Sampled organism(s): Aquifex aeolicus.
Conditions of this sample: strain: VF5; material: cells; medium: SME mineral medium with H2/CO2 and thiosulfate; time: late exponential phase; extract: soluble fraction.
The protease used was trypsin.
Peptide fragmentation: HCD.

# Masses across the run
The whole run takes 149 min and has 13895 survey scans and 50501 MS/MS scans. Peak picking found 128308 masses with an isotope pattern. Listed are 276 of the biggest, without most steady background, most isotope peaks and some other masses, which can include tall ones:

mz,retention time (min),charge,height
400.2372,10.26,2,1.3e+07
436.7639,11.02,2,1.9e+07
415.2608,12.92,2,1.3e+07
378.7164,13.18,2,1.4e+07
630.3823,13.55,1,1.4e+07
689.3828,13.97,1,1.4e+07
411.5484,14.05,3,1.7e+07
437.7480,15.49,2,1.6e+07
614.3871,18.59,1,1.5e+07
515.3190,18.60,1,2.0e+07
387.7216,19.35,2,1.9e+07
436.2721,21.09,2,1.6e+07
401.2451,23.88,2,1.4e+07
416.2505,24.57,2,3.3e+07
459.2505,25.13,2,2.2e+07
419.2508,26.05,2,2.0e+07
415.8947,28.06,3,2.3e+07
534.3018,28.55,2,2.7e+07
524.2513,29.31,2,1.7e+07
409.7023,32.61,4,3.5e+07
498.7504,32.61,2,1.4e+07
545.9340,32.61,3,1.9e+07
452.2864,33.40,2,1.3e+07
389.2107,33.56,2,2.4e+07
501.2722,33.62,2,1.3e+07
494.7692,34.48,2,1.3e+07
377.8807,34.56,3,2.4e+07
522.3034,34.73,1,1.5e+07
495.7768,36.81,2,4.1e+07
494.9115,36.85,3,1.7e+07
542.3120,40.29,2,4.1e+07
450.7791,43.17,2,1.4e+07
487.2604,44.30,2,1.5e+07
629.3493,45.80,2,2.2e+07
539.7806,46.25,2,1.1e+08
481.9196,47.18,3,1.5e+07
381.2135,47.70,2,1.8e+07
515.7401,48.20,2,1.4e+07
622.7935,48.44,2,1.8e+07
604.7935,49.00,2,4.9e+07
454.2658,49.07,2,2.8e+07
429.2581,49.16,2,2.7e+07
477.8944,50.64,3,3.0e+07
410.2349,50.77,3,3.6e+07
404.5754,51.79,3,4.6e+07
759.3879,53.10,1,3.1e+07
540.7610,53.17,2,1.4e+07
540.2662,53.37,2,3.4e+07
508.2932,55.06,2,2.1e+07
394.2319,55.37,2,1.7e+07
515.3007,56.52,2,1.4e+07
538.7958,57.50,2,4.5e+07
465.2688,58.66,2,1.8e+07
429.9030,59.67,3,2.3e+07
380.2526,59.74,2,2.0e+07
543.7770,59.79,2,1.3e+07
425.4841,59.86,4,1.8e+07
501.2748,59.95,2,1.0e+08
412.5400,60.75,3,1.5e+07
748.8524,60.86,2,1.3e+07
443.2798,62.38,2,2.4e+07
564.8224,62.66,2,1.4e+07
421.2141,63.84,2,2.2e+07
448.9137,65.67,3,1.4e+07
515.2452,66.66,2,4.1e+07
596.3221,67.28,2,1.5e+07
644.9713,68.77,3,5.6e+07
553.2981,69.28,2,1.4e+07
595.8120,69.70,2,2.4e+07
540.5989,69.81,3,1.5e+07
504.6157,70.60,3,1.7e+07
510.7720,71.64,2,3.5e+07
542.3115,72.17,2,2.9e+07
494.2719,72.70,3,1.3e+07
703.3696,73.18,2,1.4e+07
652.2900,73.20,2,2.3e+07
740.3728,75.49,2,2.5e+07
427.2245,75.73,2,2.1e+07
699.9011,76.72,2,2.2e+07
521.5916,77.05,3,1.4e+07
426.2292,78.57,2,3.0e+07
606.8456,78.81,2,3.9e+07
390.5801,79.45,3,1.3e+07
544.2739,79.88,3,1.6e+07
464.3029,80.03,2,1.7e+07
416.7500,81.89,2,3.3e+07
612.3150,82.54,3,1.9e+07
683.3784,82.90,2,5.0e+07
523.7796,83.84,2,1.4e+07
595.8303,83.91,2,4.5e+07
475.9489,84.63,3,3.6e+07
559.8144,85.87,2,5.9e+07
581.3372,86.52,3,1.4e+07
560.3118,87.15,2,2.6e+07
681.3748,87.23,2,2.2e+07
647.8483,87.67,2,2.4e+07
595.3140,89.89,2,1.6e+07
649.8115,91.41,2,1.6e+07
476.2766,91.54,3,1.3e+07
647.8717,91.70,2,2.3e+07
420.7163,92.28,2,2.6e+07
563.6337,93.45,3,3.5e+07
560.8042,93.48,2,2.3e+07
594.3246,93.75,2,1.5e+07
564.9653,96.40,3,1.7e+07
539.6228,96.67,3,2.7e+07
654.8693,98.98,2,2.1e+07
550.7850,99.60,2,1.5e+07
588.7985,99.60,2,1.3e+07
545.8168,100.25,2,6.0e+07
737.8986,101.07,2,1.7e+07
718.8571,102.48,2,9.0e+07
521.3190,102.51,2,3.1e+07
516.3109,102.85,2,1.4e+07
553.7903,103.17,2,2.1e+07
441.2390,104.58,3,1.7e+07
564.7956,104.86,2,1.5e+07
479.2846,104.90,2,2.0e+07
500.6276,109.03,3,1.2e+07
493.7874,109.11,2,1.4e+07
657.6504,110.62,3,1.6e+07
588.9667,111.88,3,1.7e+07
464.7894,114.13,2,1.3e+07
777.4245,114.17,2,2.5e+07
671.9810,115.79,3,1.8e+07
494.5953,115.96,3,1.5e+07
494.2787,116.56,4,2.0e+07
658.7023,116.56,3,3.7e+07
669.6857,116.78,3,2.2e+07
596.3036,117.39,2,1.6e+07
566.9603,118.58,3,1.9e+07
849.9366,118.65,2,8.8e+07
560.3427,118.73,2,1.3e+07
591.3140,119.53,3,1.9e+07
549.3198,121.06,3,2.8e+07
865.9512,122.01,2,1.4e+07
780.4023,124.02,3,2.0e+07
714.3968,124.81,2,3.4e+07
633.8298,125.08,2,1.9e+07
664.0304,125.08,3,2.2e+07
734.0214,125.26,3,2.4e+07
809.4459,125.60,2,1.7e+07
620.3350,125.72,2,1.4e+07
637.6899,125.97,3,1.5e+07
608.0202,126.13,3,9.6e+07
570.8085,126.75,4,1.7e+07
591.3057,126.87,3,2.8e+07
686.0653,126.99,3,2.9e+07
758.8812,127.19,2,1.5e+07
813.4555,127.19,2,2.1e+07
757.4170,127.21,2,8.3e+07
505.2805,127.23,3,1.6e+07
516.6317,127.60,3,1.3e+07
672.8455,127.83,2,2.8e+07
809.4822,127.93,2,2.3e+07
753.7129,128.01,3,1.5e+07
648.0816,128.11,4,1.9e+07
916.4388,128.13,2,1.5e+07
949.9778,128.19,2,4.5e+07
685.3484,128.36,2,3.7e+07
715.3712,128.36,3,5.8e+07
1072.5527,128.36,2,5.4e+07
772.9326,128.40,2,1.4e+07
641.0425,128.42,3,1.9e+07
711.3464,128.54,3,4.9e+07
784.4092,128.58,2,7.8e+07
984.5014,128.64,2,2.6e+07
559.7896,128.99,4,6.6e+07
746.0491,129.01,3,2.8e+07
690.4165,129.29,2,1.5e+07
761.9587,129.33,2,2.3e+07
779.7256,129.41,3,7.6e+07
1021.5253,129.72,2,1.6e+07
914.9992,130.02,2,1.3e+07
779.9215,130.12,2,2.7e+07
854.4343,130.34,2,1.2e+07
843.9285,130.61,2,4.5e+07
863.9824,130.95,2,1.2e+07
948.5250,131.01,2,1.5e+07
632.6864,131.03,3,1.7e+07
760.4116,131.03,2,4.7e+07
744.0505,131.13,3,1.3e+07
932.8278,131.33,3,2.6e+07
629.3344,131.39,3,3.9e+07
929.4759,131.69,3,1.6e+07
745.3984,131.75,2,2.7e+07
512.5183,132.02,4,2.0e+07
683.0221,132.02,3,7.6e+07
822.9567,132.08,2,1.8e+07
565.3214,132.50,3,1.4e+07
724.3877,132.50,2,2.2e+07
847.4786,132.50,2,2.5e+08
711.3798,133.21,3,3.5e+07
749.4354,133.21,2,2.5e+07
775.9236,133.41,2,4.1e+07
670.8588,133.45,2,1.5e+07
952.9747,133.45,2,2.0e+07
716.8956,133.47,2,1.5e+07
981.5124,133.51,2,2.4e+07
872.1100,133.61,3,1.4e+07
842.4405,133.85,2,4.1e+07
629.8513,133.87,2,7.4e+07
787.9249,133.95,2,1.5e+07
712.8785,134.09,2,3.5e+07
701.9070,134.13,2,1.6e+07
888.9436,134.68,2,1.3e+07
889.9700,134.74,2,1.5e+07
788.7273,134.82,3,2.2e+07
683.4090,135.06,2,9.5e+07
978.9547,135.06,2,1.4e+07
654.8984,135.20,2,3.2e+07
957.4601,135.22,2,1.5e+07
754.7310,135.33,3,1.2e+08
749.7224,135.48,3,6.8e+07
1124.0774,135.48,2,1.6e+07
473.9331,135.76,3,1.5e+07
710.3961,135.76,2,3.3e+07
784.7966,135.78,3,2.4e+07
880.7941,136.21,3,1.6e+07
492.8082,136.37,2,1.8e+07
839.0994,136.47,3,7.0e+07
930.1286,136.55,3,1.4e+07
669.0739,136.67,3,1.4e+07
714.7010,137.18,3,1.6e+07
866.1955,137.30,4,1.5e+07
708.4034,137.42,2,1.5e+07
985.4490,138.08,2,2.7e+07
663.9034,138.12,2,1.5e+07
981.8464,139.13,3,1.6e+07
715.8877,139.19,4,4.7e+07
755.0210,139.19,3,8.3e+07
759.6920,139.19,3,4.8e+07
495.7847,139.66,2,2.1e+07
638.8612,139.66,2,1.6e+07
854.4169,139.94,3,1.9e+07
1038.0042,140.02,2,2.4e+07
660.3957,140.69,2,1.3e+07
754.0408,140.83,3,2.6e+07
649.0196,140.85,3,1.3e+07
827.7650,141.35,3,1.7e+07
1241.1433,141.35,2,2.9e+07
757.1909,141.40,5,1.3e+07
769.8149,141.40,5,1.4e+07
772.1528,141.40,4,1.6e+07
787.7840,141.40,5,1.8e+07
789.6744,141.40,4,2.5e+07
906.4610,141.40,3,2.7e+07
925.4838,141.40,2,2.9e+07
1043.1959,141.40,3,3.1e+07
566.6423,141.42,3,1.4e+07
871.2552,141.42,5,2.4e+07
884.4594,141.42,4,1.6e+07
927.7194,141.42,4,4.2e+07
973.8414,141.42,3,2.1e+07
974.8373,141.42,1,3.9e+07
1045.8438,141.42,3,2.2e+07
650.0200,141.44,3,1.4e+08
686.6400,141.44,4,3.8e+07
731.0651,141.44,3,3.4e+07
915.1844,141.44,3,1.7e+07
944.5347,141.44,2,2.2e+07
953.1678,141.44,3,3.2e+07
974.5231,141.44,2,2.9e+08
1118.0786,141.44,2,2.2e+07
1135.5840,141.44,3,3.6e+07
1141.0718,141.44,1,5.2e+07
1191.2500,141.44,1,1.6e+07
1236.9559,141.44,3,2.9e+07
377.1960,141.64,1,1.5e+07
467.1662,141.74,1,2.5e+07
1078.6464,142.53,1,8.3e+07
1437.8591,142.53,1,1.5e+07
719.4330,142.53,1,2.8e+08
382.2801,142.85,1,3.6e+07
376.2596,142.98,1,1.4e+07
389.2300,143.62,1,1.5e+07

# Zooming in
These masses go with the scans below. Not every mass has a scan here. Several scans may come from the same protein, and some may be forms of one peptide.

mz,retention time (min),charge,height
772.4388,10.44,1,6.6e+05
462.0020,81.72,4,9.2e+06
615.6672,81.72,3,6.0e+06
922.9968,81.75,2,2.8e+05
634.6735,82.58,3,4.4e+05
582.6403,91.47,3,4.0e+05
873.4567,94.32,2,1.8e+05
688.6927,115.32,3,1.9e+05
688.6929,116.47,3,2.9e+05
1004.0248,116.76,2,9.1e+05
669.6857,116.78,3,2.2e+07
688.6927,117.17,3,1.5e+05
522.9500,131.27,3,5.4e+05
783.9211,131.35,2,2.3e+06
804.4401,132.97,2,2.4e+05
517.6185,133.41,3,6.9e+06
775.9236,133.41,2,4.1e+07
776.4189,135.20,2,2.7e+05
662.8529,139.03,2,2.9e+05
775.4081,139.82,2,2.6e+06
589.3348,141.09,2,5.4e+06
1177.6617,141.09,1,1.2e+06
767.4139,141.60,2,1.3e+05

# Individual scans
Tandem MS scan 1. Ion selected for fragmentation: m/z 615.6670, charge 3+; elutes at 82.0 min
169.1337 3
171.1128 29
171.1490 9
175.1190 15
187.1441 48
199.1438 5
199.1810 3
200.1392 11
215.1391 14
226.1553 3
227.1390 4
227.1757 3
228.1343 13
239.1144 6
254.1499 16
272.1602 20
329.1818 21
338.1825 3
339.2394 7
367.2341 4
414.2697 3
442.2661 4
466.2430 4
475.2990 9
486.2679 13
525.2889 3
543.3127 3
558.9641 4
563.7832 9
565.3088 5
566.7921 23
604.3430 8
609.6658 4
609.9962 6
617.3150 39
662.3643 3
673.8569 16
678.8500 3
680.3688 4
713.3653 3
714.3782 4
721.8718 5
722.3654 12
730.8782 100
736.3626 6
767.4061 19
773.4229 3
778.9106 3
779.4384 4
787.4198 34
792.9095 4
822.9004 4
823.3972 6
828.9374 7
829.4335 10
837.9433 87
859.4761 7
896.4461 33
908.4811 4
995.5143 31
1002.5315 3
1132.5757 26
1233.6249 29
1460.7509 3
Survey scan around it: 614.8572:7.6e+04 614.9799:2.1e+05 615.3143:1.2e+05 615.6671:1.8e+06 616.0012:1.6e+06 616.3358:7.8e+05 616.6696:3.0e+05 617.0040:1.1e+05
Peak labels: y1 at 175.1190, y4 at 475.2990, y5 at 604.3430, y6 at 767.4061, y7 at 896.4461, y8 at 995.5143, y9 at 1132.5757, y9²⁺ at 566.7921, y10 at 1233.6249, y10²⁺ at 617.3150, y11²⁺ at 673.8569, y12 at 1460.7509, y12²⁺ at 730.8782, y13²⁺ at 787.4198, y14²⁺ at 837.9433, y14³⁺ at 558.9641, b2 at 171.1128, b3 at 272.1602, y12-H2O²⁺ at 721.8718, y12-NH3²⁺ at 722.3654, y13-NH3²⁺ at 778.9106, y14-H2O²⁺ at 828.9374, y14-NH3²⁺ at 829.4335, b3-H2O at 254.1499, b4-H2O at 367.2341, p-H2O³⁺ at 609.6658, p-NH3³⁺ at 609.9962, int. IT-CO at 187.1441, int. AK at 200.1392, int. IT at 215.1391, int. IN at 228.1343, int. TH at 239.1144, int. TIN at 329.1818, int. THV at 338.1825, int. ITIN at 442.2661, int. NITH at 466.2430
Candidate: GITINITHVEYETAKR
How sure: 0.99

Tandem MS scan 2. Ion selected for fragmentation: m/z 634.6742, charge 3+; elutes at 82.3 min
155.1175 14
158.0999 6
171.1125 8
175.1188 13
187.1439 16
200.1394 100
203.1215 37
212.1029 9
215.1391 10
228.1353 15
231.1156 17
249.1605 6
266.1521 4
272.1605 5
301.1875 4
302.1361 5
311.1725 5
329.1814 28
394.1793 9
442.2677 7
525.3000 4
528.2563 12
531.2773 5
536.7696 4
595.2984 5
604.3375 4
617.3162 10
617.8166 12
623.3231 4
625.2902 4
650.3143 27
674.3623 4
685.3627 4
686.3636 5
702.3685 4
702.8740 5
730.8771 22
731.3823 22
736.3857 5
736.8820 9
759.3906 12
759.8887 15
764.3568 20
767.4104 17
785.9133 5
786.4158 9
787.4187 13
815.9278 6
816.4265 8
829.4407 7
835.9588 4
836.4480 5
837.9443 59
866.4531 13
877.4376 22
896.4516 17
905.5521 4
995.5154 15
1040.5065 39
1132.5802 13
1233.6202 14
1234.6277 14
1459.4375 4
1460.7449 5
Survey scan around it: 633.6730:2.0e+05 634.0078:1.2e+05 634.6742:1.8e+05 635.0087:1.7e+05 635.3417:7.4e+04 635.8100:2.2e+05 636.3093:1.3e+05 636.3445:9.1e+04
Compared with scan 1, the neutral mass is about 57.02 Da heavier. Shared peaks include scan 1's y8, y9, y10, y10²⁺, y12, y12²⁺, y13²⁺ and y14²⁺. Moved by the same mass: that scan's b2 to 228.1353, b3 to 329.1814.
Peak labels: y1 at 175.1188, y5 at 604.3375, y6 at 767.4104, y7 at 896.4516, y8 at 995.5154, y9 at 1132.5802, y10 at 1233.6202, y10²⁺ at 617.3162, y12 at 1460.7449, y12²⁺ at 730.8771, y13²⁺ at 787.4187, y14²⁺ at 837.9443, b2 at 228.1353, b3 at 329.1814, b4 at 442.2677, y14-NH3²⁺ at 829.4407, b3-H2O at 311.1725, a2 at 200.1394, a3 at 301.1875, int. IT-CO at 187.1439, int. IT at 215.1391, int. ETA at 302.1361, y10²⁺ iso1 at 617.8166, y12²⁺ iso1 at 731.3823, y10 iso1 at 1234.6277
Candidate: (+57.02)-GITINITHVEYETAKR
How sure: 0.65
Competing matches: something unlisted, probability 0.35

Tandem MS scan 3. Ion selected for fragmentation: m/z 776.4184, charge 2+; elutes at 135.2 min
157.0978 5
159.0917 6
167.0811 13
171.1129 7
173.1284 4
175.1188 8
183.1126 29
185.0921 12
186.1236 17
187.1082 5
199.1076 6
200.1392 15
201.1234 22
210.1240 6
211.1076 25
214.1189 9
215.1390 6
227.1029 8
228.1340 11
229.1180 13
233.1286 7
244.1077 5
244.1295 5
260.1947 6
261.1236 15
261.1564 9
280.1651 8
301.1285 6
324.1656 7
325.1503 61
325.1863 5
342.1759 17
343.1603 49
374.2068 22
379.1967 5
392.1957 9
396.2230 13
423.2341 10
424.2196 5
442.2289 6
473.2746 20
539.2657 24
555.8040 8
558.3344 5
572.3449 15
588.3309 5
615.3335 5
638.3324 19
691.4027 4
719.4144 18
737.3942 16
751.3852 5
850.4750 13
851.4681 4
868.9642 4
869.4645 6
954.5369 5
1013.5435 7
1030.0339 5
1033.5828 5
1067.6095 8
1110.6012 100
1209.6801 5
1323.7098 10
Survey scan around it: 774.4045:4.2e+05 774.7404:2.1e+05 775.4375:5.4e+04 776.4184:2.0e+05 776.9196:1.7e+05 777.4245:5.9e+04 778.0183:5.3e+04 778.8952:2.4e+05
Peak labels: y2 at 261.1564, y3 at 392.1957, y4 at 539.2657, y5 at 638.3324, y6 at 737.3942, y7 at 850.4750, y8 at 1013.5435, y9 at 1110.6012, y9²⁺ at 555.8040, y10 at 1209.6801, y11 at 1323.7098, b2 at 228.1340, b3 at 342.1759, y2-NH3 at 244.1295, b2-H2O at 210.1240, b2-NH3 at 211.1076, b3-H2O at 324.1656, b3-NH3 at 325.1503, b4-H2O at 423.2341, b4-NH3 at 424.2196, a2 at 200.1392, int. VN-CO at 186.1236, int. VN at 214.1189, int. PY-CO at 233.1286, int. PY at 261.1236, int. PYI at 374.2068, int. VPYI at 473.2746, int. PYIVV at 572.3449, int. PYIVVF at 719.4144
Candidate: QVNVPYIVVFMNK with an M+1 precursor
How sure: 0.45
Competing matches: Q(+0.98)VNVPYIVVFMNK, probability 0.40; something unlisted, probability 0.15
Deamidation and a 13C precursor both add about 1 Da.

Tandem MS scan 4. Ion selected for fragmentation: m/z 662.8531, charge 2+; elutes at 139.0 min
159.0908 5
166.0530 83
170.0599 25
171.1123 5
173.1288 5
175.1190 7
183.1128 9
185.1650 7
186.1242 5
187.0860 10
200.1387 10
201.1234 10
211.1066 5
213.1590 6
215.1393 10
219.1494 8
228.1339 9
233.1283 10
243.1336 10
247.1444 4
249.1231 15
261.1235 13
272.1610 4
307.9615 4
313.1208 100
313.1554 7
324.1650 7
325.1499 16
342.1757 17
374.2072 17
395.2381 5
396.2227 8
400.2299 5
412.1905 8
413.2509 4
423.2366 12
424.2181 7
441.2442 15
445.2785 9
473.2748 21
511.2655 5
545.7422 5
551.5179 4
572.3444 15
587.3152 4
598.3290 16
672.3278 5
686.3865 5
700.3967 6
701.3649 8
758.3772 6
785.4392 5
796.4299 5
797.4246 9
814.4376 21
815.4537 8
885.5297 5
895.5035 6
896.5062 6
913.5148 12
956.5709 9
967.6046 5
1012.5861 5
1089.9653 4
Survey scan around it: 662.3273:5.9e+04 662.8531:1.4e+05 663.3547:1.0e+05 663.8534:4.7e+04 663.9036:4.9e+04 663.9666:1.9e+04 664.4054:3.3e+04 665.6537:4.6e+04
Peak labels: y1 at 166.0530, y2 at 313.1208, y3 at 412.1905, y4 at 511.2655, b2 at 228.1339, b3 at 342.1757, b4 at 441.2442, b6 at 701.3649, b7 at 814.4376, b8 at 913.5148, b9 at 1012.5861, y2-CH4SO at 249.1231, b2-NH3 at 211.1066, b3-H2O at 324.1650, b3-NH3 at 325.1499, b4-H2O at 423.2366, b4-NH3 at 424.2181, b7-H2O at 796.4299, b7-NH3 at 797.4246, b8-H2O at 895.5035, a2 at 200.1387, a4 at 413.2509, int. IV-CO at 185.1650, int. IV at 213.1590, int. VF-CO at 219.1494, int. PY-CO at 233.1283, int. VF at 247.1444, int. PY at 261.1235, int. PYI at 374.2072, int. VPYI at 473.2748, int. PYIVV at 572.3444, b8-H2O iso1 at 896.5062
Candidate: QVNVPYIVVFM(+15.99)
How sure: 0.99

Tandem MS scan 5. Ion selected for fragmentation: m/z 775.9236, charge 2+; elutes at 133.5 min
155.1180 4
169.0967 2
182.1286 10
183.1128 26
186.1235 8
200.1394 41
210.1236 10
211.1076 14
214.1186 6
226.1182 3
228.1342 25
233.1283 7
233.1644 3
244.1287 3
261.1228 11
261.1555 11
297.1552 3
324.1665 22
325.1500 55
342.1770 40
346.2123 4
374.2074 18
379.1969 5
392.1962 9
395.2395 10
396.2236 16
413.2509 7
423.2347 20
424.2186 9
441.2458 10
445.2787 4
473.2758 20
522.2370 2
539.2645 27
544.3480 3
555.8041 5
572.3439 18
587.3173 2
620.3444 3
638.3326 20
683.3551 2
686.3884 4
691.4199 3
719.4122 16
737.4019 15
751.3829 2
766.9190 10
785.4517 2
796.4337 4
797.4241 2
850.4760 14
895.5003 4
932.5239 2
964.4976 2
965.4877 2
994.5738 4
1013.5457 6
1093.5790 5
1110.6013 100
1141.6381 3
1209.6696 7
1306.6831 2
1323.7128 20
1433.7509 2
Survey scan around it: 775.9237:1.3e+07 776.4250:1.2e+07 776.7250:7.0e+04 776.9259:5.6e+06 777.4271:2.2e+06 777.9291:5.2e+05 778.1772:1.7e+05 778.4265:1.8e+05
Against scan 4, this peptide measures about 226.14 Da heavier. Shared peaks include that scan's b2, b3 and b4. Shifted by that mass: scan 4's y1 to 392.1962 (y3 here), y2 to 539.2645 (y4 here), y3 to 638.3326 (y5 here), y4 to 737.4019 (y6 here).
Peak labels: y2 at 261.1555, y3 at 392.1962, y4 at 539.2645, y5 at 638.3326, y6 at 737.4019, y8 at 1013.5457, y9 at 1110.6013, y9²⁺ at 555.8041, y10 at 1209.6696, y11 at 1323.7128, b2 at 228.1342, b3 at 342.1770, b4 at 441.2458, y2-NH3 at 244.1287, y4-NH3 at 522.2370, y9-NH3 at 1093.5790, y11-NH3 at 1306.6831, b2-H2O at 210.1236, b2-NH3 at 211.1076, b3-H2O at 324.1665, b3-NH3 at 325.1500, b4-H2O at 423.2347, b4-NH3 at 424.2186, b6-H2O at 683.3551, b7-H2O at 796.4337, b7-NH3 at 797.4241, b8-H2O at 895.5003, b9-H2O at 994.5738, b10-H2O at 1141.6381, a2 at 200.1394, a4 at 413.2509, p-H2O²⁺ at 766.9190, int. VN-CO at 186.1235, int. VN at 214.1186, int. PY-CO at 233.1283, int. PY at 261.1228, int. VVF at 346.2123, int. PYI at 374.2074, int. VPYI at 473.2758, int. PYIVV at 572.3439, int. PYIVVF at 719.4122
Candidate: QVNVPYIVVFMNK
How sure: 0.99

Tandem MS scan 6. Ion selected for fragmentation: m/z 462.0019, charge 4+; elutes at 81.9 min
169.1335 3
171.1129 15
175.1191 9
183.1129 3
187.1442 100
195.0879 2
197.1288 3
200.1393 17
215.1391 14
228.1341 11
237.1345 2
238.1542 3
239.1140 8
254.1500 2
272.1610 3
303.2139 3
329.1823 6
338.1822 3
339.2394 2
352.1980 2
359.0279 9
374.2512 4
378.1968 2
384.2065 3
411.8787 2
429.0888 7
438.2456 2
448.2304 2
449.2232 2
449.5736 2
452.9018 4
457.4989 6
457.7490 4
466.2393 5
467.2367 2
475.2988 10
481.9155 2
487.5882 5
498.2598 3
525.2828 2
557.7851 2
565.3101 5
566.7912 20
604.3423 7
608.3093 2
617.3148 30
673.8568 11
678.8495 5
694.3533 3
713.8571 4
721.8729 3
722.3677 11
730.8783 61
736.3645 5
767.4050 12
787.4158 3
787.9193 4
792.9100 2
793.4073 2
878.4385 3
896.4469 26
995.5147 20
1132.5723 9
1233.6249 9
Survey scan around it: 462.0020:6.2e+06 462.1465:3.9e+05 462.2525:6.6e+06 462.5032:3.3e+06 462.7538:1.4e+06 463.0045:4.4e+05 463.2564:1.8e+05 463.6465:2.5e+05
Same neutral mass as scan 1, in a different charge state and at about the same time. Recurring here: scan 1's y8, y9, y9²⁺, y10, y10²⁺, y11²⁺, y12²⁺ and y13²⁺.
Peak labels: y1 at 175.1191, y2 at 303.2139, y3 at 374.2512, y4 at 475.2988, y4²⁺ at 238.1542, y5 at 604.3423, y6 at 767.4050, y6²⁺ at 384.2065, y7 at 896.4469, y8 at 995.5147, y8²⁺ at 498.2598, y9 at 1132.5723, y9²⁺ at 566.7912, y9³⁺ at 378.1968, y10 at 1233.6249, y10²⁺ at 617.3148, y10³⁺ at 411.8787, y11²⁺ at 673.8568, y11³⁺ at 449.5736, y12²⁺ at 730.8783, y12³⁺ at 487.5882, y13²⁺ at 787.4158, y13³⁺ at 525.2828, b2 at 171.1129, b3 at 272.1610, y7-H2O at 878.4385, y9-H2O²⁺ at 557.7851, y10-H2O²⁺ at 608.3093, y12-H2O²⁺ at 721.8729, y12-NH3²⁺ at 722.3677, b3-H2O at 254.1500, p-H2O⁴⁺ at 457.4989, p-NH3⁴⁺ at 457.7490, int. IT-CO at 187.1442, int. IT-H2O at 197.1288, int. AK at 200.1393, int. IT at 215.1391, int. IN at 228.1341, int. HV at 237.1345, int. TH at 239.1140, int. TIN at 329.1823, int. THV at 338.1822, int. ITH at 352.1980, int. NITH at 466.2393, y13²⁺ iso1 at 787.9193
Candidate: GITINITHVEYETAKR
How sure: 0.99

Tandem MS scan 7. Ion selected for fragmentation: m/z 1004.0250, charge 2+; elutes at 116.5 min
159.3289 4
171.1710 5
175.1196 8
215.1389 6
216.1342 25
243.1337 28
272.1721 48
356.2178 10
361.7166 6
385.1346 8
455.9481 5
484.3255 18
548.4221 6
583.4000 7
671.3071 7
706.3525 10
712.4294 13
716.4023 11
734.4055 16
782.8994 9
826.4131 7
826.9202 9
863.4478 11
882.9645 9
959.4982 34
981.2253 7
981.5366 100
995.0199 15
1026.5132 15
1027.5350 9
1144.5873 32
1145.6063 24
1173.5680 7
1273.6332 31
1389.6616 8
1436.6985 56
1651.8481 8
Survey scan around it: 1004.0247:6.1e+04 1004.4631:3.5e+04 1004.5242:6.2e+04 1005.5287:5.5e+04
Peak labels: y1 at 175.1196, y4 at 484.3255, y5 at 583.4000, y6 at 712.4294, y9 at 981.5366, y10 at 1144.5873, y11 at 1273.6332, y12 at 1436.6985, y13²⁺ at 782.8994, y14 at 1651.8481, y14²⁺ at 826.4131, y15²⁺ at 882.9645, b2 at 243.1337, b3 at 356.2178, b6 at 734.4055, b7 at 863.4478, b8 at 1026.5132, b6-H2O at 716.4023, a2 at 215.1389, p-H2O²⁺ at 995.0199, int. SK at 216.1342, y14²⁺ iso1 at 826.9202
Candidate: ELLSKYEYPGDEVPVIR
How sure: 0.99

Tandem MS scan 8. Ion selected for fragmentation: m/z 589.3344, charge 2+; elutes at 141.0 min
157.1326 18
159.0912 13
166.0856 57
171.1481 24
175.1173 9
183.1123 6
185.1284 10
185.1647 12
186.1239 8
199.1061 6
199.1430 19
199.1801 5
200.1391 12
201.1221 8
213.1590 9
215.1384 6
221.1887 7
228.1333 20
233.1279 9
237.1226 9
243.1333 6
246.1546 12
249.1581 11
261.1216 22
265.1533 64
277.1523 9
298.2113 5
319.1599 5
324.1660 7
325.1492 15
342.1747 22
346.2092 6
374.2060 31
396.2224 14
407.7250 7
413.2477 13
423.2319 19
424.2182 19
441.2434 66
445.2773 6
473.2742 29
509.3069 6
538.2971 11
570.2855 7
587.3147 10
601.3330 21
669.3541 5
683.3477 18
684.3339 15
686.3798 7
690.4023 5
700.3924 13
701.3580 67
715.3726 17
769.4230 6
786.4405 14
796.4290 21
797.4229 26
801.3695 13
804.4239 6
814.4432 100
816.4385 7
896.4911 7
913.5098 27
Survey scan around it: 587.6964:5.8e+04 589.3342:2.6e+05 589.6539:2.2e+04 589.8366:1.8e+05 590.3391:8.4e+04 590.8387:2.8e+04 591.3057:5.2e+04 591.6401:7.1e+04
Against scan 5, this peptide measures about 373.18 Da lighter. Shared peaks include that scan's b2, b3 and b4. Shifted by that mass: scan 5's y4 to 166.0856 (y1 here), y5 to 265.1533 (y2 here).
Peak labels: y1 at 166.0856, y2 at 265.1533, b2 at 228.1333, b3 at 342.1747, b4 at 441.2434, b5 at 538.2971, b6 at 701.3580, b7 at 814.4432, b8 at 913.5098, y3-H2O at 346.2092, b3-H2O at 324.1660, b3-NH3 at 325.1492, b4-H2O at 423.2319, b4-NH3 at 424.2182, b6-H2O at 683.3477, b6-NH3 at 684.3339, b7-H2O at 796.4290, b7-NH3 at 797.4229, b8-NH3 at 896.4911, a2 at 200.1391, a4 at 413.2477, int. VV-CO at 171.1481, int. IV-CO at 185.1647, int. VV at 199.1430, int. IV at 213.1590, int. PY-CO at 233.1279, int. YI-CO at 249.1581, int. PY at 261.1216, int. YI at 277.1523, int. PYI at 374.2060, int. VPYI at 473.2742
Candidate: QVNVPYIVVF
How sure: 0.99

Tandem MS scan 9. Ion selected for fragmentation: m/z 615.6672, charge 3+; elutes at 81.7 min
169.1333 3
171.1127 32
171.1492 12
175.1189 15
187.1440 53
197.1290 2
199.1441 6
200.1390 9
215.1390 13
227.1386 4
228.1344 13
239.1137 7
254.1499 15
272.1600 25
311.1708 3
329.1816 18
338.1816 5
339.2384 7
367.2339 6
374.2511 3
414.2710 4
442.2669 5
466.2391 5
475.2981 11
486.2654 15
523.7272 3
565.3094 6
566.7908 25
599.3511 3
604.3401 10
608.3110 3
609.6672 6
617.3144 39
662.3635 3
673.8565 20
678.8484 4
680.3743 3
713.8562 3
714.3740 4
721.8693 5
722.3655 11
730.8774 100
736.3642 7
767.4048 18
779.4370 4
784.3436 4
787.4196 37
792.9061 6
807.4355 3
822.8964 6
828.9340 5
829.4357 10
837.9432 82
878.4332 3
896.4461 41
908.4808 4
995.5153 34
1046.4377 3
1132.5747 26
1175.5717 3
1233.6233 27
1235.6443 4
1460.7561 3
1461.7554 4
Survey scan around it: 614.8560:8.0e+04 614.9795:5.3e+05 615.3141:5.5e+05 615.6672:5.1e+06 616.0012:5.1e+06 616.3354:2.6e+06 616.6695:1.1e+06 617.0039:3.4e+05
The same precursor as scan 1 and at about the same time. Shared peaks include that scan's y9²⁺, y10, y10²⁺, y11²⁺, y12, y12²⁺, y13²⁺ and y14²⁺.
Peak labels: y1 at 175.1189, y3 at 374.2511, y4 at 475.2981, y5 at 604.3401, y6 at 767.4048, y7 at 896.4461, y8 at 995.5153, y9 at 1132.5747, y9²⁺ at 566.7908, y10 at 1233.6233, y10²⁺ at 617.3144, y11²⁺ at 673.8565, y12 at 1460.7561, y12²⁺ at 730.8774, y13²⁺ at 787.4196, y14²⁺ at 837.9432, b2 at 171.1127, b3 at 272.1600, y7-H2O at 878.4332, y10-H2O²⁺ at 608.3110, y12-H2O²⁺ at 721.8693, y12-NH3²⁺ at 722.3655, y14-H2O²⁺ at 828.9340, y14-NH3²⁺ at 829.4357, b3-H2O at 254.1499, b4-H2O at 367.2339, p-H2O³⁺ at 609.6672, int. IT-CO at 187.1440, int. IT-H2O at 197.1290, int. AK at 200.1390, int. IT at 215.1390, int. IN at 228.1344, int. TH at 239.1137, int. TIN-H2O at 311.1708, int. TIN at 329.1816, int. THV at 338.1816, int. ITIN at 442.2669, int. NITH at 466.2391, y12 iso1 at 1461.7554
Candidate: GITINITHVEYETAKR
How sure: 0.99
Probably mixed in: VVPDEKGDAAFDIPNAGK (3+, m/z 614.98): b2 at 199.1441, y5 at 486.2654, y6 at 599.3511, y7 at 714.3740, y12 at 1175.5717

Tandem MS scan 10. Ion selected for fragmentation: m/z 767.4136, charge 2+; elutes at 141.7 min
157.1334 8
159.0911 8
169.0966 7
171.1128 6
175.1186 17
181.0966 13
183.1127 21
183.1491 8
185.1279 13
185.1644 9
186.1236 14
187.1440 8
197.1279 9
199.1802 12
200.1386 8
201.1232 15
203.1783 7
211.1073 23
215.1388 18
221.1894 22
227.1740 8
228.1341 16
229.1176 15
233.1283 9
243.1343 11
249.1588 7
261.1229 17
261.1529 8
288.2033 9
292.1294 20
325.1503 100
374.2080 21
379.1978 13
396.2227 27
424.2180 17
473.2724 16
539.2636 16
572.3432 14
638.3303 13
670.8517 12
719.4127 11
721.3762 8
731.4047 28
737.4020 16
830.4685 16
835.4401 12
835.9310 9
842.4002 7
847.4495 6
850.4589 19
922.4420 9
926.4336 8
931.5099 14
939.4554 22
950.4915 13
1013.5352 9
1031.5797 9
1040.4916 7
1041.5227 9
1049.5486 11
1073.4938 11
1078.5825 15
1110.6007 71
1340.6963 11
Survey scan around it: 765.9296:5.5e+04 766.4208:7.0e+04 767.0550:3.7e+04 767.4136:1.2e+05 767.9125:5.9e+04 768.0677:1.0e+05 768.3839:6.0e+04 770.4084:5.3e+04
Compared with scan 5, this peptide measures about 17.02 Da lighter. The peaks in common include scan 5's y2, y4, y5, y6 and y9. Shifted by that mass: scan 5's b2 to 211.1073, b3 to 325.1503, b4 to 424.2180.
Peak labels: y2 at 261.1529, y4 at 539.2636, y5 at 638.3303, y6 at 737.4020, y9 at 1110.6007, b2 at 211.1073, b3 at 325.1503, b4 at 424.2180, a2 at 183.1127, a4 at 396.2227, int. PYI at 374.2080, int. VPYI at 473.2724, int. PYIVV at 572.3432, int. PYIVVF at 719.4127
Candidate: (-17.03)-QVNVPYIVVFMNK
How sure: 0.99

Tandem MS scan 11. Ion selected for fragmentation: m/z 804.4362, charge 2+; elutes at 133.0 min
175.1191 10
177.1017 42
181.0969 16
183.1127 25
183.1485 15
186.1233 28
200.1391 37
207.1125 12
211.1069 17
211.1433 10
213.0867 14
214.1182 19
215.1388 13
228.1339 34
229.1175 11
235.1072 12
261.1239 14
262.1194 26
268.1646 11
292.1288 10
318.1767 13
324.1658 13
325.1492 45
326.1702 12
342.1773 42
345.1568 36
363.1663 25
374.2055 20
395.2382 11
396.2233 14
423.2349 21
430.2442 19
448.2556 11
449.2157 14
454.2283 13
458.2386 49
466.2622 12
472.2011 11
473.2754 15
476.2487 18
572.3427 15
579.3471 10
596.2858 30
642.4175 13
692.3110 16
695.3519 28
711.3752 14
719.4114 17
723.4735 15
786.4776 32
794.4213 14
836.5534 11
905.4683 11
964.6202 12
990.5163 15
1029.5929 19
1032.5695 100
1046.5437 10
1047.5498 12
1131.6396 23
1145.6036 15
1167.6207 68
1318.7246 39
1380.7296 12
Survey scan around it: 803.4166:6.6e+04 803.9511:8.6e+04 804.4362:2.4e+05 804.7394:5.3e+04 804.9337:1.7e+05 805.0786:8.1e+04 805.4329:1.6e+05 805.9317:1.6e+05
Peak labels: y2 at 318.1767, y3 at 449.2157, y4 at 596.2858, y5 at 695.3519, y6 at 794.4213, y9 at 1167.6207, y11 at 1380.7296, b2 at 228.1339, b3 at 342.1773, y1-H2O at 186.1233, b2-NH3 at 211.1069, b3-H2O at 324.1658, b3-NH3 at 325.1492, b4-H2O at 423.2349, a2 at 200.1391, int. PYI at 374.2055, int. VPYI at 473.2754, int. PYIVV at 572.3427, int. PYIVVF at 719.4114
Candidate: QVNVPYIVVFMNK(+57.02)
How sure: 0.40
Competing matches: QVNVPYIVVFM(+57.02)NK, probability 0.30; something unlisted, probability 0.30
The doubt is over which residue is modified.

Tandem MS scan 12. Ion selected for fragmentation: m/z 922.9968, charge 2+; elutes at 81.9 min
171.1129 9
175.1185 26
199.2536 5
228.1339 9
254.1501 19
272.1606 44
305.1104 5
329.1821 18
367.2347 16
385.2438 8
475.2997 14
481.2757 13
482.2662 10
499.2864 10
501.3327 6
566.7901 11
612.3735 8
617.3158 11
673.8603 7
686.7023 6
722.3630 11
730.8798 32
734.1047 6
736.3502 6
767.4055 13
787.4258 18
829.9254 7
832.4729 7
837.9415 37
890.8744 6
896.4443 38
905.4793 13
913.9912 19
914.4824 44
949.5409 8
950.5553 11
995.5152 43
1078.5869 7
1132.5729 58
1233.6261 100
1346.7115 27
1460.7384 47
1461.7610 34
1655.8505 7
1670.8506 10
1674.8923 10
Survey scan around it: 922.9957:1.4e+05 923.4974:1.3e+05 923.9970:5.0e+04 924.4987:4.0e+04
Same neutral mass as scan 1, at another charge and at about the same time. Recurring here: scan 1's y9²⁺, y10, y10²⁺, y11²⁺, y12, y12²⁺, y13²⁺ and y14²⁺.
Peak labels: y1 at 175.1185, y4 at 475.2997, y6 at 767.4055, y7 at 896.4443, y8 at 995.5152, y9 at 1132.5729, y9²⁺ at 566.7901, y10 at 1233.6261, y10²⁺ at 617.3158, y11 at 1346.7115, y11²⁺ at 673.8603, y12 at 1460.7384, y12²⁺ at 730.8798, y13²⁺ at 787.4258, y14 at 1674.8923, y14²⁺ at 837.9415, b2 at 171.1129, b3 at 272.1606, b4 at 385.2438, b5 at 499.2864, b6 at 612.3735, b9 at 949.5409, b10 at 1078.5869, b15 at 1670.8506, y12-NH3²⁺ at 722.3630, b3-H2O at 254.1501, b4-H2O at 367.2347, b5-H2O at 481.2757, b5-NH3 at 482.2662, b8-H2O at 832.4729, p-H2O²⁺ at 913.9912, p-NH3²⁺ at 914.4824, int. IN at 228.1339, int. TIN at 329.1821
Candidate: GITINITHVEYETAKR
How sure: 0.99

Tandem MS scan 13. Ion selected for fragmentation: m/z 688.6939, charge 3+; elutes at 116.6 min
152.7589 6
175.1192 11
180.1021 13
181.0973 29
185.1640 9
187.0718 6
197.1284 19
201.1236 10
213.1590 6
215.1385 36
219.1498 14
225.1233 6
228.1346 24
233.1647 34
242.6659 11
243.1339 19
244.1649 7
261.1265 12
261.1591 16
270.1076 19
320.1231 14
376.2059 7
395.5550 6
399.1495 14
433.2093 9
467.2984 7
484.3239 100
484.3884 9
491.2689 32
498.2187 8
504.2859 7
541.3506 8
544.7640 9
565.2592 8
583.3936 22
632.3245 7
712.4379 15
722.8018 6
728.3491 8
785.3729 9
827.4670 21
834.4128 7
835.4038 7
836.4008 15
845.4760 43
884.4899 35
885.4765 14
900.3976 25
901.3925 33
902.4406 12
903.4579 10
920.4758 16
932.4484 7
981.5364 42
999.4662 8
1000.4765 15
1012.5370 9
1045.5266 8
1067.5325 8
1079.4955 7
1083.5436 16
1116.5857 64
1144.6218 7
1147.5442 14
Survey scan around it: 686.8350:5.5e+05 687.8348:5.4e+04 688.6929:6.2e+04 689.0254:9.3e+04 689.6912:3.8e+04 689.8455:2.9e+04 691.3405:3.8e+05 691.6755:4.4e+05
Peak labels: y1 at 175.1192, y4 at 484.3239, y4²⁺ at 242.6659, y5 at 583.3936, y6 at 712.4379, y7 at 827.4670, y8 at 884.4899, y9 at 981.5364, y9²⁺ at 491.2689, b2 at 243.1339, b7 at 920.4758, b8 at 1083.5436, y4-NH3 at 467.2984, b2-H2O at 225.1233, b7-NH3 at 903.4579, a2 at 215.1385, int. PGD at 270.1076, int. PGDE at 399.1495, int. PGDEV at 498.2187, int. SKYE(+57.02) at 565.2592
Candidate: ELLSKYE(+57.02)YPGDEVPVIR
How sure: 0.45
Competing matches: ELLSK(+57.02)YEYPGDEVPVIR, probability 0.15; something unlisted, probability 0.40
The doubt is over which residue is modified.

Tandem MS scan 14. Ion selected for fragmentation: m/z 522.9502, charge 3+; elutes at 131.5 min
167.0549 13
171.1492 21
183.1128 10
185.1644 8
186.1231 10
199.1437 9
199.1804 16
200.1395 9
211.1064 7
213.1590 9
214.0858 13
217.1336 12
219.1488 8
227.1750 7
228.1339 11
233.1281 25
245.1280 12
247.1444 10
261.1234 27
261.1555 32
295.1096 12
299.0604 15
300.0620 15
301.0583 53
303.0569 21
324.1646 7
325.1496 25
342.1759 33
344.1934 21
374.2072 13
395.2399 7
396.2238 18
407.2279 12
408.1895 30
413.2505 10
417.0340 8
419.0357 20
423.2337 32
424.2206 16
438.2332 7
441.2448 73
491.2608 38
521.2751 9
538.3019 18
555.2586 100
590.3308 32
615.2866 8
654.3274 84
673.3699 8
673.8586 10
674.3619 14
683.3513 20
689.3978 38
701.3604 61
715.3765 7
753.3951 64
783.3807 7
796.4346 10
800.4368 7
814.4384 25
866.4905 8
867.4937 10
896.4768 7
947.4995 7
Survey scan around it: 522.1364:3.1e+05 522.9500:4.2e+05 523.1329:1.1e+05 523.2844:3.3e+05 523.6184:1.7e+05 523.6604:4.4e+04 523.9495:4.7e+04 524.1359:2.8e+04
Relative to scan 5, this peptide measures about 16.00 Da heavier. Shared peaks include that scan's b2, b3, b4 and y2. Moved by the same mass: that scan's y3 to 408.1895, y4 to 555.2586, y5 to 654.3274, y6 to 753.3951.
Peak labels: y2 at 261.1555, y3 at 408.1895, y4 at 555.2586, y5 at 654.3274, y6 at 753.3951, b2 at 228.1339, b3 at 342.1759, b4 at 441.2448, b5 at 538.3019, b6 at 701.3604, b7 at 814.4384, y3-CH4SO at 344.1934, y4-CH4SO at 491.2608, y5-CH4SO at 590.3308, y6-CH4SO at 689.3978, b2-NH3 at 211.1064, b3-H2O at 324.1646, b3-NH3 at 325.1496, b4-H2O at 423.2337, b4-NH3 at 424.2206, b5-NH3 at 521.2751, b6-H2O at 683.3513, b7-H2O at 796.4346, a2 at 200.1395, a4 at 413.2505, a6 at 673.3699, int. VV-CO at 171.1492, int. IV-CO at 185.1644, int. VV at 199.1437, int. IV at 213.1590, int. VF-CO at 219.1488, int. PY-CO at 233.1281, int. VF at 247.1444, int. PY at 261.1234, int. FM(+15.99) at 295.1096, int. PYI at 374.2072
Candidate: QVNVPYIVVFM(+15.99)NK
How sure: 0.99

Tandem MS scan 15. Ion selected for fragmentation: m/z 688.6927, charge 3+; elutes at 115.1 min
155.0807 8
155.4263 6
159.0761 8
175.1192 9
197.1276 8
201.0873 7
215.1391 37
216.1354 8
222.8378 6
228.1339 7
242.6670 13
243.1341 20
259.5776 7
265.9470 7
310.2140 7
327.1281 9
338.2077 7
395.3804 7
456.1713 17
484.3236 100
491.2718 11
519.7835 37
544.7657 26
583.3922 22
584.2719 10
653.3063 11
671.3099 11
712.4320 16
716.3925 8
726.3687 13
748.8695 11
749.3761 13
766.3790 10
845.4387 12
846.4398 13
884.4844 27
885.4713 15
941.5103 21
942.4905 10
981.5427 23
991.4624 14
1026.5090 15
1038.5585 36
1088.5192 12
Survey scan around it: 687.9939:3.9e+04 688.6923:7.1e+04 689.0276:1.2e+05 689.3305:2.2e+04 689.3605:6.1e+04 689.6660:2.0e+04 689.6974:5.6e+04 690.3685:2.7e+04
Compared with scan 7, the neutral mass is about 57.02 Da heavier. Recurring here: scan 7's b2, b8, y1, y4, y5 and y6. Shifted by that mass: scan 7's y9 to 1038.5585.
Peak labels: y1 at 175.1192, y4 at 484.3236, y4²⁺ at 242.6670, y5 at 583.3922, y6 at 712.4320, y7 at 884.4844, y8 at 941.5103, y9 at 1038.5585, y9²⁺ at 519.7835, b2 at 243.1341, b8 at 1026.5090, b3-H2O at 338.2077, b6-H2O at 716.3925, b7-H2O at 845.4387, a2 at 215.1391, int. PG at 155.0807, int. VP at 197.1276, int. SK at 216.1354, int. PVI at 310.2140, int. PGD(+57.02) at 327.1281, int. PGD(+57.02)E at 456.1713, int. KYEY at 584.2719, b7-H2O iso1 at 846.4398
Candidate: ELLSKYEYPGD(+57.02)EVPVIR
How sure: 0.70
Competing matches: something unlisted, probability 0.30

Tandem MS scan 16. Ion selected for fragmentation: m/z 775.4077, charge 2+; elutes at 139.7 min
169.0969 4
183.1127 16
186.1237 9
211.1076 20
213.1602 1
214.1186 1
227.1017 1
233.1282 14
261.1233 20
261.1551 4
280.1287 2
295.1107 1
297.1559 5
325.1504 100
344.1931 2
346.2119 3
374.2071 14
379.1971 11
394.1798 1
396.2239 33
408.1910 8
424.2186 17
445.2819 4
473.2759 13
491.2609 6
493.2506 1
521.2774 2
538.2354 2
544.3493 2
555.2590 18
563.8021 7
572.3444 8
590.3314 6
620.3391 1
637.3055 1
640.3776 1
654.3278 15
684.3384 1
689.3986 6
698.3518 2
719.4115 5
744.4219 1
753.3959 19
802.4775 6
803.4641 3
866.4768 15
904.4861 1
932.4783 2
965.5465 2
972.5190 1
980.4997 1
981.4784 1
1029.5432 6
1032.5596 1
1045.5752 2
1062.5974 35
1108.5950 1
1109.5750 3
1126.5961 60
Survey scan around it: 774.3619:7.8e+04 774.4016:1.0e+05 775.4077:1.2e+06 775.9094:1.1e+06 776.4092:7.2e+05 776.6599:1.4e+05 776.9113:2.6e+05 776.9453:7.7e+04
Relative to scan 10, the neutral mass is about 15.99 Da heavier. The peaks in common include that scan's b2, b3, b4 and y2. Moved by the same mass: scan 10's y4 to 555.2590, y5 to 654.3278, y6 to 753.3959, y9 to 1126.5961.
Peak labels: y2 at 261.1551, y3 at 408.1910, y4 at 555.2590, y5 at 654.3278, y6 at 753.3959, y7 at 866.4768, y8 at 1029.5432, y9 at 1126.5961, y9²⁺ at 563.8021, b2 at 211.1076, b3 at 325.1504, b4 at 424.2186, b6 at 684.3384, y3-CH4SO at 344.1931, y4-CH4SO at 491.2609, y4-NH3 at 538.2354, y5-CH4SO at 590.3314, y5-NH3 at 637.3055, y6-CH4SO at 689.3986, y7-CH4SO at 802.4775, y8-CH4SO at 965.5465, y9-CH4SO at 1062.5974, y9-NH3 at 1109.5750, a2 at 183.1127, a3 at 297.1559, a4 at 396.2239, int. VN-CO at 186.1237, int. IV at 213.1602, int. VN at 214.1186, int. PY-CO at 233.1282, int. PY at 261.1233, int. FM(+15.99) at 295.1107, int. VVF at 346.2119, int. PYI at 374.2071, int. VFM(+15.99) at 394.1798, int. VPYI at 473.2759, int. VVFM(+15.99) at 493.2506, int. PYIVV at 572.3444, int. PYIVVF at 719.4115
Candidate: (-17.03)-QVNVPYIVVFM(+15.99)NK
How sure: 0.99

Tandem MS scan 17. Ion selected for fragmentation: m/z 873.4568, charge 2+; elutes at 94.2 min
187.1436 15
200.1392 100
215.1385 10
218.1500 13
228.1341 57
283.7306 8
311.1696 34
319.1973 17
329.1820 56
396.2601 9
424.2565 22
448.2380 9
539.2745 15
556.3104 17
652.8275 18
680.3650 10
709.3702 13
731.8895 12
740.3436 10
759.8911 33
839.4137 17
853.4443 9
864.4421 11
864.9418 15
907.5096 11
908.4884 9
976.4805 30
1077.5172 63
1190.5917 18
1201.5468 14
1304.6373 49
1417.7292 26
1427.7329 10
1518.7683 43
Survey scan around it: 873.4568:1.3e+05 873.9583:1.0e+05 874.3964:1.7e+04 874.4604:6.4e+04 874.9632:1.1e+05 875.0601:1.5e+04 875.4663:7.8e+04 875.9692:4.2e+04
Peak labels: y2 at 218.1500, y3 at 319.1973, y4 at 448.2380, y6 at 740.3436, y7 at 839.4137, y8 at 976.4805, y9 at 1077.5172, y10 at 1190.5917, y11 at 1304.6373, y11²⁺ at 652.8275, y12 at 1417.7292, y12²⁺ at 709.3702, y13 at 1518.7683, y13²⁺ at 759.8911, b2 at 228.1341, b3 at 329.1820, b5 at 556.3104, b8 at 907.5096, b12 at 1427.7329, b3-H2O at 311.1696, b4-H2O at 424.2565, a2 at 200.1392, p-H2O²⁺ at 864.4421, p-NH3²⁺ at 864.9418, int. IT-CO at 187.1436, int. IT at 215.1385
Candidate: (+57.02)-GITINITHVEYETAK
How sure: 0.70
Competing matches: something unlisted, probability 0.30

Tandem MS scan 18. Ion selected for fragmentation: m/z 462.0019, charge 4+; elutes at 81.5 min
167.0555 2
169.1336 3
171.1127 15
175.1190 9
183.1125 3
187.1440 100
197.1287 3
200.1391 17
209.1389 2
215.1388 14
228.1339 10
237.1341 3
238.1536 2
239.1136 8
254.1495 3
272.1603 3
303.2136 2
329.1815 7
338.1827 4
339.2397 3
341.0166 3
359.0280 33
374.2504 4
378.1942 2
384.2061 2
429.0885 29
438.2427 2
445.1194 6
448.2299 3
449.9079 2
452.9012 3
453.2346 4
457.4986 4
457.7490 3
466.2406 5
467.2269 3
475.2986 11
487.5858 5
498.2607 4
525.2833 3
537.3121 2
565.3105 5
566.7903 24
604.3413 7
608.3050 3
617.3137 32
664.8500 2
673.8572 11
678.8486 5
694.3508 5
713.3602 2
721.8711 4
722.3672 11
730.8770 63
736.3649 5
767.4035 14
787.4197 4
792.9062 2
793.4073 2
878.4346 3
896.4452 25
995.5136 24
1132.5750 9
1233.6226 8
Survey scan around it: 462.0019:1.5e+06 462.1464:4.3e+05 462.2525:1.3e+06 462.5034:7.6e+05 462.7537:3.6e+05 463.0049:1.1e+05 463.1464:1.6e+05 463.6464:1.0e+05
The same precursor as scan 6 and at about the same time. Recurring here: that scan's y9³⁺, y10, y10²⁺, y11²⁺, y12²⁺, y12³⁺, y13²⁺ and y13³⁺.
Peak labels: y1 at 175.1190, y2 at 303.2136, y3 at 374.2504, y4 at 475.2986, y4²⁺ at 238.1536, y5 at 604.3413, y6 at 767.4035, y6²⁺ at 384.2061, y7 at 896.4452, y8 at 995.5136, y8²⁺ at 498.2607, y9 at 1132.5750, y9²⁺ at 566.7903, y9³⁺ at 378.1942, y10 at 1233.6226, y10²⁺ at 617.3137, y11²⁺ at 673.8572, y12²⁺ at 730.8770, y12³⁺ at 487.5858, y13²⁺ at 787.4197, y13³⁺ at 525.2833, b2 at 171.1127, b3 at 272.1603, y7-H2O at 878.4346, y10-H2O²⁺ at 608.3050, y11-H2O²⁺ at 664.8500, y12-H2O²⁺ at 721.8711, y12-NH3²⁺ at 722.3672, b3-H2O at 254.1495, p-H2O⁴⁺ at 457.4986, p-NH3⁴⁺ at 457.7490, int. IT-CO at 187.1440, int. IT-H2O at 197.1287, int. AK at 200.1391, int. HV-CO at 209.1389, int. IT at 215.1388, int. IN at 228.1339, int. HV at 237.1341, int. TH at 239.1136, int. TIN at 329.1815, int. THV at 338.1827, int. NITH at 466.2406, int. THVE at 467.2269
Candidate: GITINITHVEYETAKR
How sure: 0.99

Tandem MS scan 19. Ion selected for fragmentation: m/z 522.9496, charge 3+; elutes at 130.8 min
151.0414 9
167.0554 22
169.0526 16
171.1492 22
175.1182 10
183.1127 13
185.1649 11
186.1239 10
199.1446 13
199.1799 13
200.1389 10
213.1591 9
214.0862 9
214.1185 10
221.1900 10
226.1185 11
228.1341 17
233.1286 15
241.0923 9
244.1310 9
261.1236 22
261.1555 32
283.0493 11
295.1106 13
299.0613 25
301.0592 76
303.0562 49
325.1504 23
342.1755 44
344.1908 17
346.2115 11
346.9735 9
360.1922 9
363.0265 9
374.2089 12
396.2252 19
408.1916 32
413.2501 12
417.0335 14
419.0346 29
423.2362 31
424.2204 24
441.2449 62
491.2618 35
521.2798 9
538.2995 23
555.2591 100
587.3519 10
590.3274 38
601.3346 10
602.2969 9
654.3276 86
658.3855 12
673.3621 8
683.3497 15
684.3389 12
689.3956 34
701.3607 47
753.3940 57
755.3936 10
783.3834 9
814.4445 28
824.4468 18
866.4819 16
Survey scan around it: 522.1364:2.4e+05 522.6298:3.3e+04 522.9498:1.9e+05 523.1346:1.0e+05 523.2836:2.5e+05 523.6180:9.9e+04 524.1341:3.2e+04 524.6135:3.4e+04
Same precursor as scan 14. The peaks in common include scan 14's b5, b6, b7, y2, y3, y4, y5 and y6.
Peak labels: y2 at 261.1555, y3 at 408.1916, y4 at 555.2591, y5 at 654.3276, y6 at 753.3940, y7 at 866.4819, b2 at 228.1341, b3 at 342.1755, b4 at 441.2449, b5 at 538.2995, b6 at 701.3607, b7 at 814.4445, y2-NH3 at 244.1310, y3-CH4SO at 344.1908, y4-CH4SO at 491.2618, y5-CH4SO at 590.3274, y6-CH4SO at 689.3956, b3-NH3 at 325.1504, b4-H2O at 423.2362, b4-NH3 at 424.2204, b6-H2O at 683.3497, b6-NH3 at 684.3389, a2 at 200.1389, a4 at 413.2501, a6 at 673.3621, int. VV-CO at 171.1492, int. IV-CO at 185.1649, int. VN-CO at 186.1239, int. VV at 199.1446, int. IV at 213.1591, int. VN at 214.1185, int. PY-CO at 233.1286, int. PY at 261.1236, int. FM(+15.99) at 295.1106, int. VVF at 346.2115, int. VPY at 360.1922, int. PYI at 374.2089
Candidate: QVNVPYIVVFM(+15.99)NK
How sure: 0.99

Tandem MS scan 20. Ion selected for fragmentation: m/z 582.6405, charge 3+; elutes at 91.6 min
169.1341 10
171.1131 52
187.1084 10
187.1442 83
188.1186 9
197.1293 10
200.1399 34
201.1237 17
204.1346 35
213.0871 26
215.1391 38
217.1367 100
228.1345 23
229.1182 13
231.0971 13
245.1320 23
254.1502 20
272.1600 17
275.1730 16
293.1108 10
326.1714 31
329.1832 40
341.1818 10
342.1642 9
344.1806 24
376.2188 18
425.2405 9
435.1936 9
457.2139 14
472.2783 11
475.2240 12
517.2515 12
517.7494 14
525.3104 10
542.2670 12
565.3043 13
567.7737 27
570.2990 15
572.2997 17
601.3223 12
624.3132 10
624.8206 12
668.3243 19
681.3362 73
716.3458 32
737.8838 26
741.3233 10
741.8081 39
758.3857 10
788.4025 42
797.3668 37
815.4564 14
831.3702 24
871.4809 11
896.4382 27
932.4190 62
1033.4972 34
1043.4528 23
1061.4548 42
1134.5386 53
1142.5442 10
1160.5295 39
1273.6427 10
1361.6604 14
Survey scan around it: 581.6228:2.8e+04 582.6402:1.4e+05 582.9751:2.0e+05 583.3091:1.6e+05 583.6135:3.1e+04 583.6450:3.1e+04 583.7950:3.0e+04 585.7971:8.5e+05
Peak labels: none made
Candidate: none found

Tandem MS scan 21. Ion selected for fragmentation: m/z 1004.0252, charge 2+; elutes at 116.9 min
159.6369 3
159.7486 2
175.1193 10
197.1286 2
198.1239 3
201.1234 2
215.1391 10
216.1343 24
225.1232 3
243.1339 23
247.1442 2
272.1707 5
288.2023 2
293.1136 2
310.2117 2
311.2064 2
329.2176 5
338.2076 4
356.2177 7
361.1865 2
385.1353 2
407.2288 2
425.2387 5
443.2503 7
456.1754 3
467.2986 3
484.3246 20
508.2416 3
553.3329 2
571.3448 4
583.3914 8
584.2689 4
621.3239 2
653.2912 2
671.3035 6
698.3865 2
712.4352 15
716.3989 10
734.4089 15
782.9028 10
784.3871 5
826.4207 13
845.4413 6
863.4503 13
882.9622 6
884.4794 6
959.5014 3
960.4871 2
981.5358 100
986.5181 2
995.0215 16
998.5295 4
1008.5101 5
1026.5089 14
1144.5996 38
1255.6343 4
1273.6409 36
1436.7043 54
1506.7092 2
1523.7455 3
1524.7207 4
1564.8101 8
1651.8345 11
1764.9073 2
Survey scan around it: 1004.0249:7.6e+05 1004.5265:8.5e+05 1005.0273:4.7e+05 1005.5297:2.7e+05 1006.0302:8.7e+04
The same precursor as scan 7 and at about the same time. Shared peaks include that scan's y9, y10, y11, y12, y13²⁺, y14, y14²⁺ and y15²⁺.
Peak labels: y1 at 175.1193, y2 at 288.2023, y4 at 484.3246, y5 at 583.3914, y6 at 712.4352, y8 at 884.4794, y9 at 981.5358, y10 at 1144.5996, y11 at 1273.6409, y12 at 1436.7043, y13 at 1564.8101, y13²⁺ at 782.9028, y14 at 1651.8345, y14²⁺ at 826.4207, y15 at 1764.9073, y15²⁺ at 882.9622, b2 at 243.1339, b3 at 356.2177, b4 at 443.2503, b5 at 571.3448, b6 at 734.4089, b7 at 863.4503, b8 at 1026.5089, y4-NH3 at 467.2986, y11-H2O at 1255.6343, b2-H2O at 225.1232, b3-H2O at 338.2076, b4-H2O at 425.2387, b5-H2O at 553.3329, b6-H2O at 716.3989, b7-H2O at 845.4413, b8-H2O at 1008.5101, b13-NH3 at 1506.7092, a2 at 215.1391, p-H2O²⁺ at 995.0215, int. VP at 197.1286, int. SK-H2O at 198.1239, int. LS at 201.1234, int. SK at 216.1343, int. YE at 293.1136, int. PVI at 310.2117, int. LSK-H2O at 311.2064, int. LSK at 329.2176, int. YEY at 456.1754, int. SKYE at 508.2416, int. KYEY at 584.2689
Candidate: ELLSKYEYPGDEVPVIR
How sure: 0.99

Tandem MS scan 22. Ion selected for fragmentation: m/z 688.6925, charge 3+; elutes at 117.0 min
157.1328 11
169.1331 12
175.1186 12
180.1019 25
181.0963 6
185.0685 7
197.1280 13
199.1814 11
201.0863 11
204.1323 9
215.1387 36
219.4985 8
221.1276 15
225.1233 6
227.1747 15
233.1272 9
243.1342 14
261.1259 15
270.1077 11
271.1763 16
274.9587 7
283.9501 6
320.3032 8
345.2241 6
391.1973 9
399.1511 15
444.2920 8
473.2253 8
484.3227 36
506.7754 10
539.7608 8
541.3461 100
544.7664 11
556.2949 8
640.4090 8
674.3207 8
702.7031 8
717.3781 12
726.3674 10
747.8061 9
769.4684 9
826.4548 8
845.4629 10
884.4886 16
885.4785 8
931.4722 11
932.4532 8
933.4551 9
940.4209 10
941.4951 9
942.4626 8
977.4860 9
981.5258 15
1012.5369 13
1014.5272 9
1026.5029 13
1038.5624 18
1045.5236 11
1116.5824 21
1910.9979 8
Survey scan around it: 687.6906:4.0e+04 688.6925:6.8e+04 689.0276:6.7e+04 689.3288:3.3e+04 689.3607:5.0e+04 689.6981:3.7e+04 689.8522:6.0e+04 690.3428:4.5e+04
Peak labels: none made
Candidate: no confident match

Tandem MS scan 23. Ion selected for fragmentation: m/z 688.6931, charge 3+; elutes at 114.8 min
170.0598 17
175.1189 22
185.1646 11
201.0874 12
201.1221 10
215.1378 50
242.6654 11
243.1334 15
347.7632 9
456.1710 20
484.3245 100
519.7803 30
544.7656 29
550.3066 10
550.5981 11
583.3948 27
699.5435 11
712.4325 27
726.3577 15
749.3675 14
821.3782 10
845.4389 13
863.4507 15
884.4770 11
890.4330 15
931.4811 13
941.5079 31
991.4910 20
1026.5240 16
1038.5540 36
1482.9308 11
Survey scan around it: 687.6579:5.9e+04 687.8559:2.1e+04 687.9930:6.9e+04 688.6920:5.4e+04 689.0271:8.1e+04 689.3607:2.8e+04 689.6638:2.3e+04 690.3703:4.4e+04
Compared with scan 21, the neutral mass is about 57.02 Da heavier. The peaks in common include scan 21's b2, b7, b8, y1, y4, y5 and y6. Moved by the same mass: that scan's y8 to 941.5079, y9 to 1038.5540.
Peak labels: y1 at 175.1189, y4 at 484.3245, y4²⁺ at 242.6654, y5 at 583.3948, y6 at 712.4325, y7 at 884.4770, y8 at 941.5079, y9 at 1038.5540, y9²⁺ at 519.7803, b2 at 243.1334, b7 at 863.4507, b8 at 1026.5240, b7-H2O at 845.4389, a2 at 215.1378, int. LS at 201.1221, int. PGD(+57.02)E at 456.1710
Candidate: ELLSKYEYPGD(+57.02)EVPVIR
How sure: 0.70
Competing matches: something unlisted, probability 0.30

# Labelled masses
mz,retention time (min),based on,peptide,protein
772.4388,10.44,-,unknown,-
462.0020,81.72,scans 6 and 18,GITINITHVEYETAKR,tufA
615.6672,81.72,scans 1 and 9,GITINITHVEYETAKR,tufA
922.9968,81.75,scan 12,GITINITHVEYETAKR,tufA
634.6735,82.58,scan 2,(+57.02)-GITINITHVEYETAKR (uncertain),"tufA, if the peptide is right"
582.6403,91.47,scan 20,unknown,-
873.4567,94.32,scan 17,(+57.02)-GITINITHVEYETAK (uncertain),"tufA, if the peptide is right"
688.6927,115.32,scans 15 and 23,ELLSKYEYPGD(+57.02)EVPVIR (uncertain),"tufA, if the peptide is right"
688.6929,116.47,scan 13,ELLSKYE(+57.02)YPGDEVPVIR (only a guess),"tufA, if the peptide is right"
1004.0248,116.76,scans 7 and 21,ELLSKYEYPGDEVPVIR,tufA
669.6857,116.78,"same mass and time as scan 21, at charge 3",ELLSKYEYPGDEVPVIR,tufA
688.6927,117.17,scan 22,unknown,-
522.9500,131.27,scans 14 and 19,QVNVPYIVVFM(+15.99)NK,tufA
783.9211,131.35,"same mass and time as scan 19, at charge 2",QVNVPYIVVFM(+15.99)NK,tufA
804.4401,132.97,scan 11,QVNVPYIVVFMNK(+57.02) (only a guess),"tufA, if the peptide is right"
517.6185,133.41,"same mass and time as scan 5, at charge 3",QVNVPYIVVFMNK,tufA
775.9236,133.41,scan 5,QVNVPYIVVFMNK,tufA
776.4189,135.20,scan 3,QVNVPYIVVFMNK with an M+1 precursor (uncertain),tufA
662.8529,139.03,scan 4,QVNVPYIVVFM(+15.99),tufA
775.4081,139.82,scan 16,(-17.03)-QVNVPYIVVFM(+15.99)NK,tufA
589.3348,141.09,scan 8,QVNVPYIVVF,tufA
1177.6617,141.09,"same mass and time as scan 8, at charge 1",QVNVPYIVVF,tufA
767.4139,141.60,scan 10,(-17.03)-QVNVPYIVVFMNK,tufA

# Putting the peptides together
- Scans 1, 3, 4, 5, 6, 7, 8, 9, 10, 12, 14, 16, 18, 19 and 21: 5 peptides of Elongation factor Tu (tufA, O66429). These scans cover residues 64-79, 129-141 and 160-176 of its 405 residues. Scans 2, 11, 13, 15, 17 and 23 may belong here too.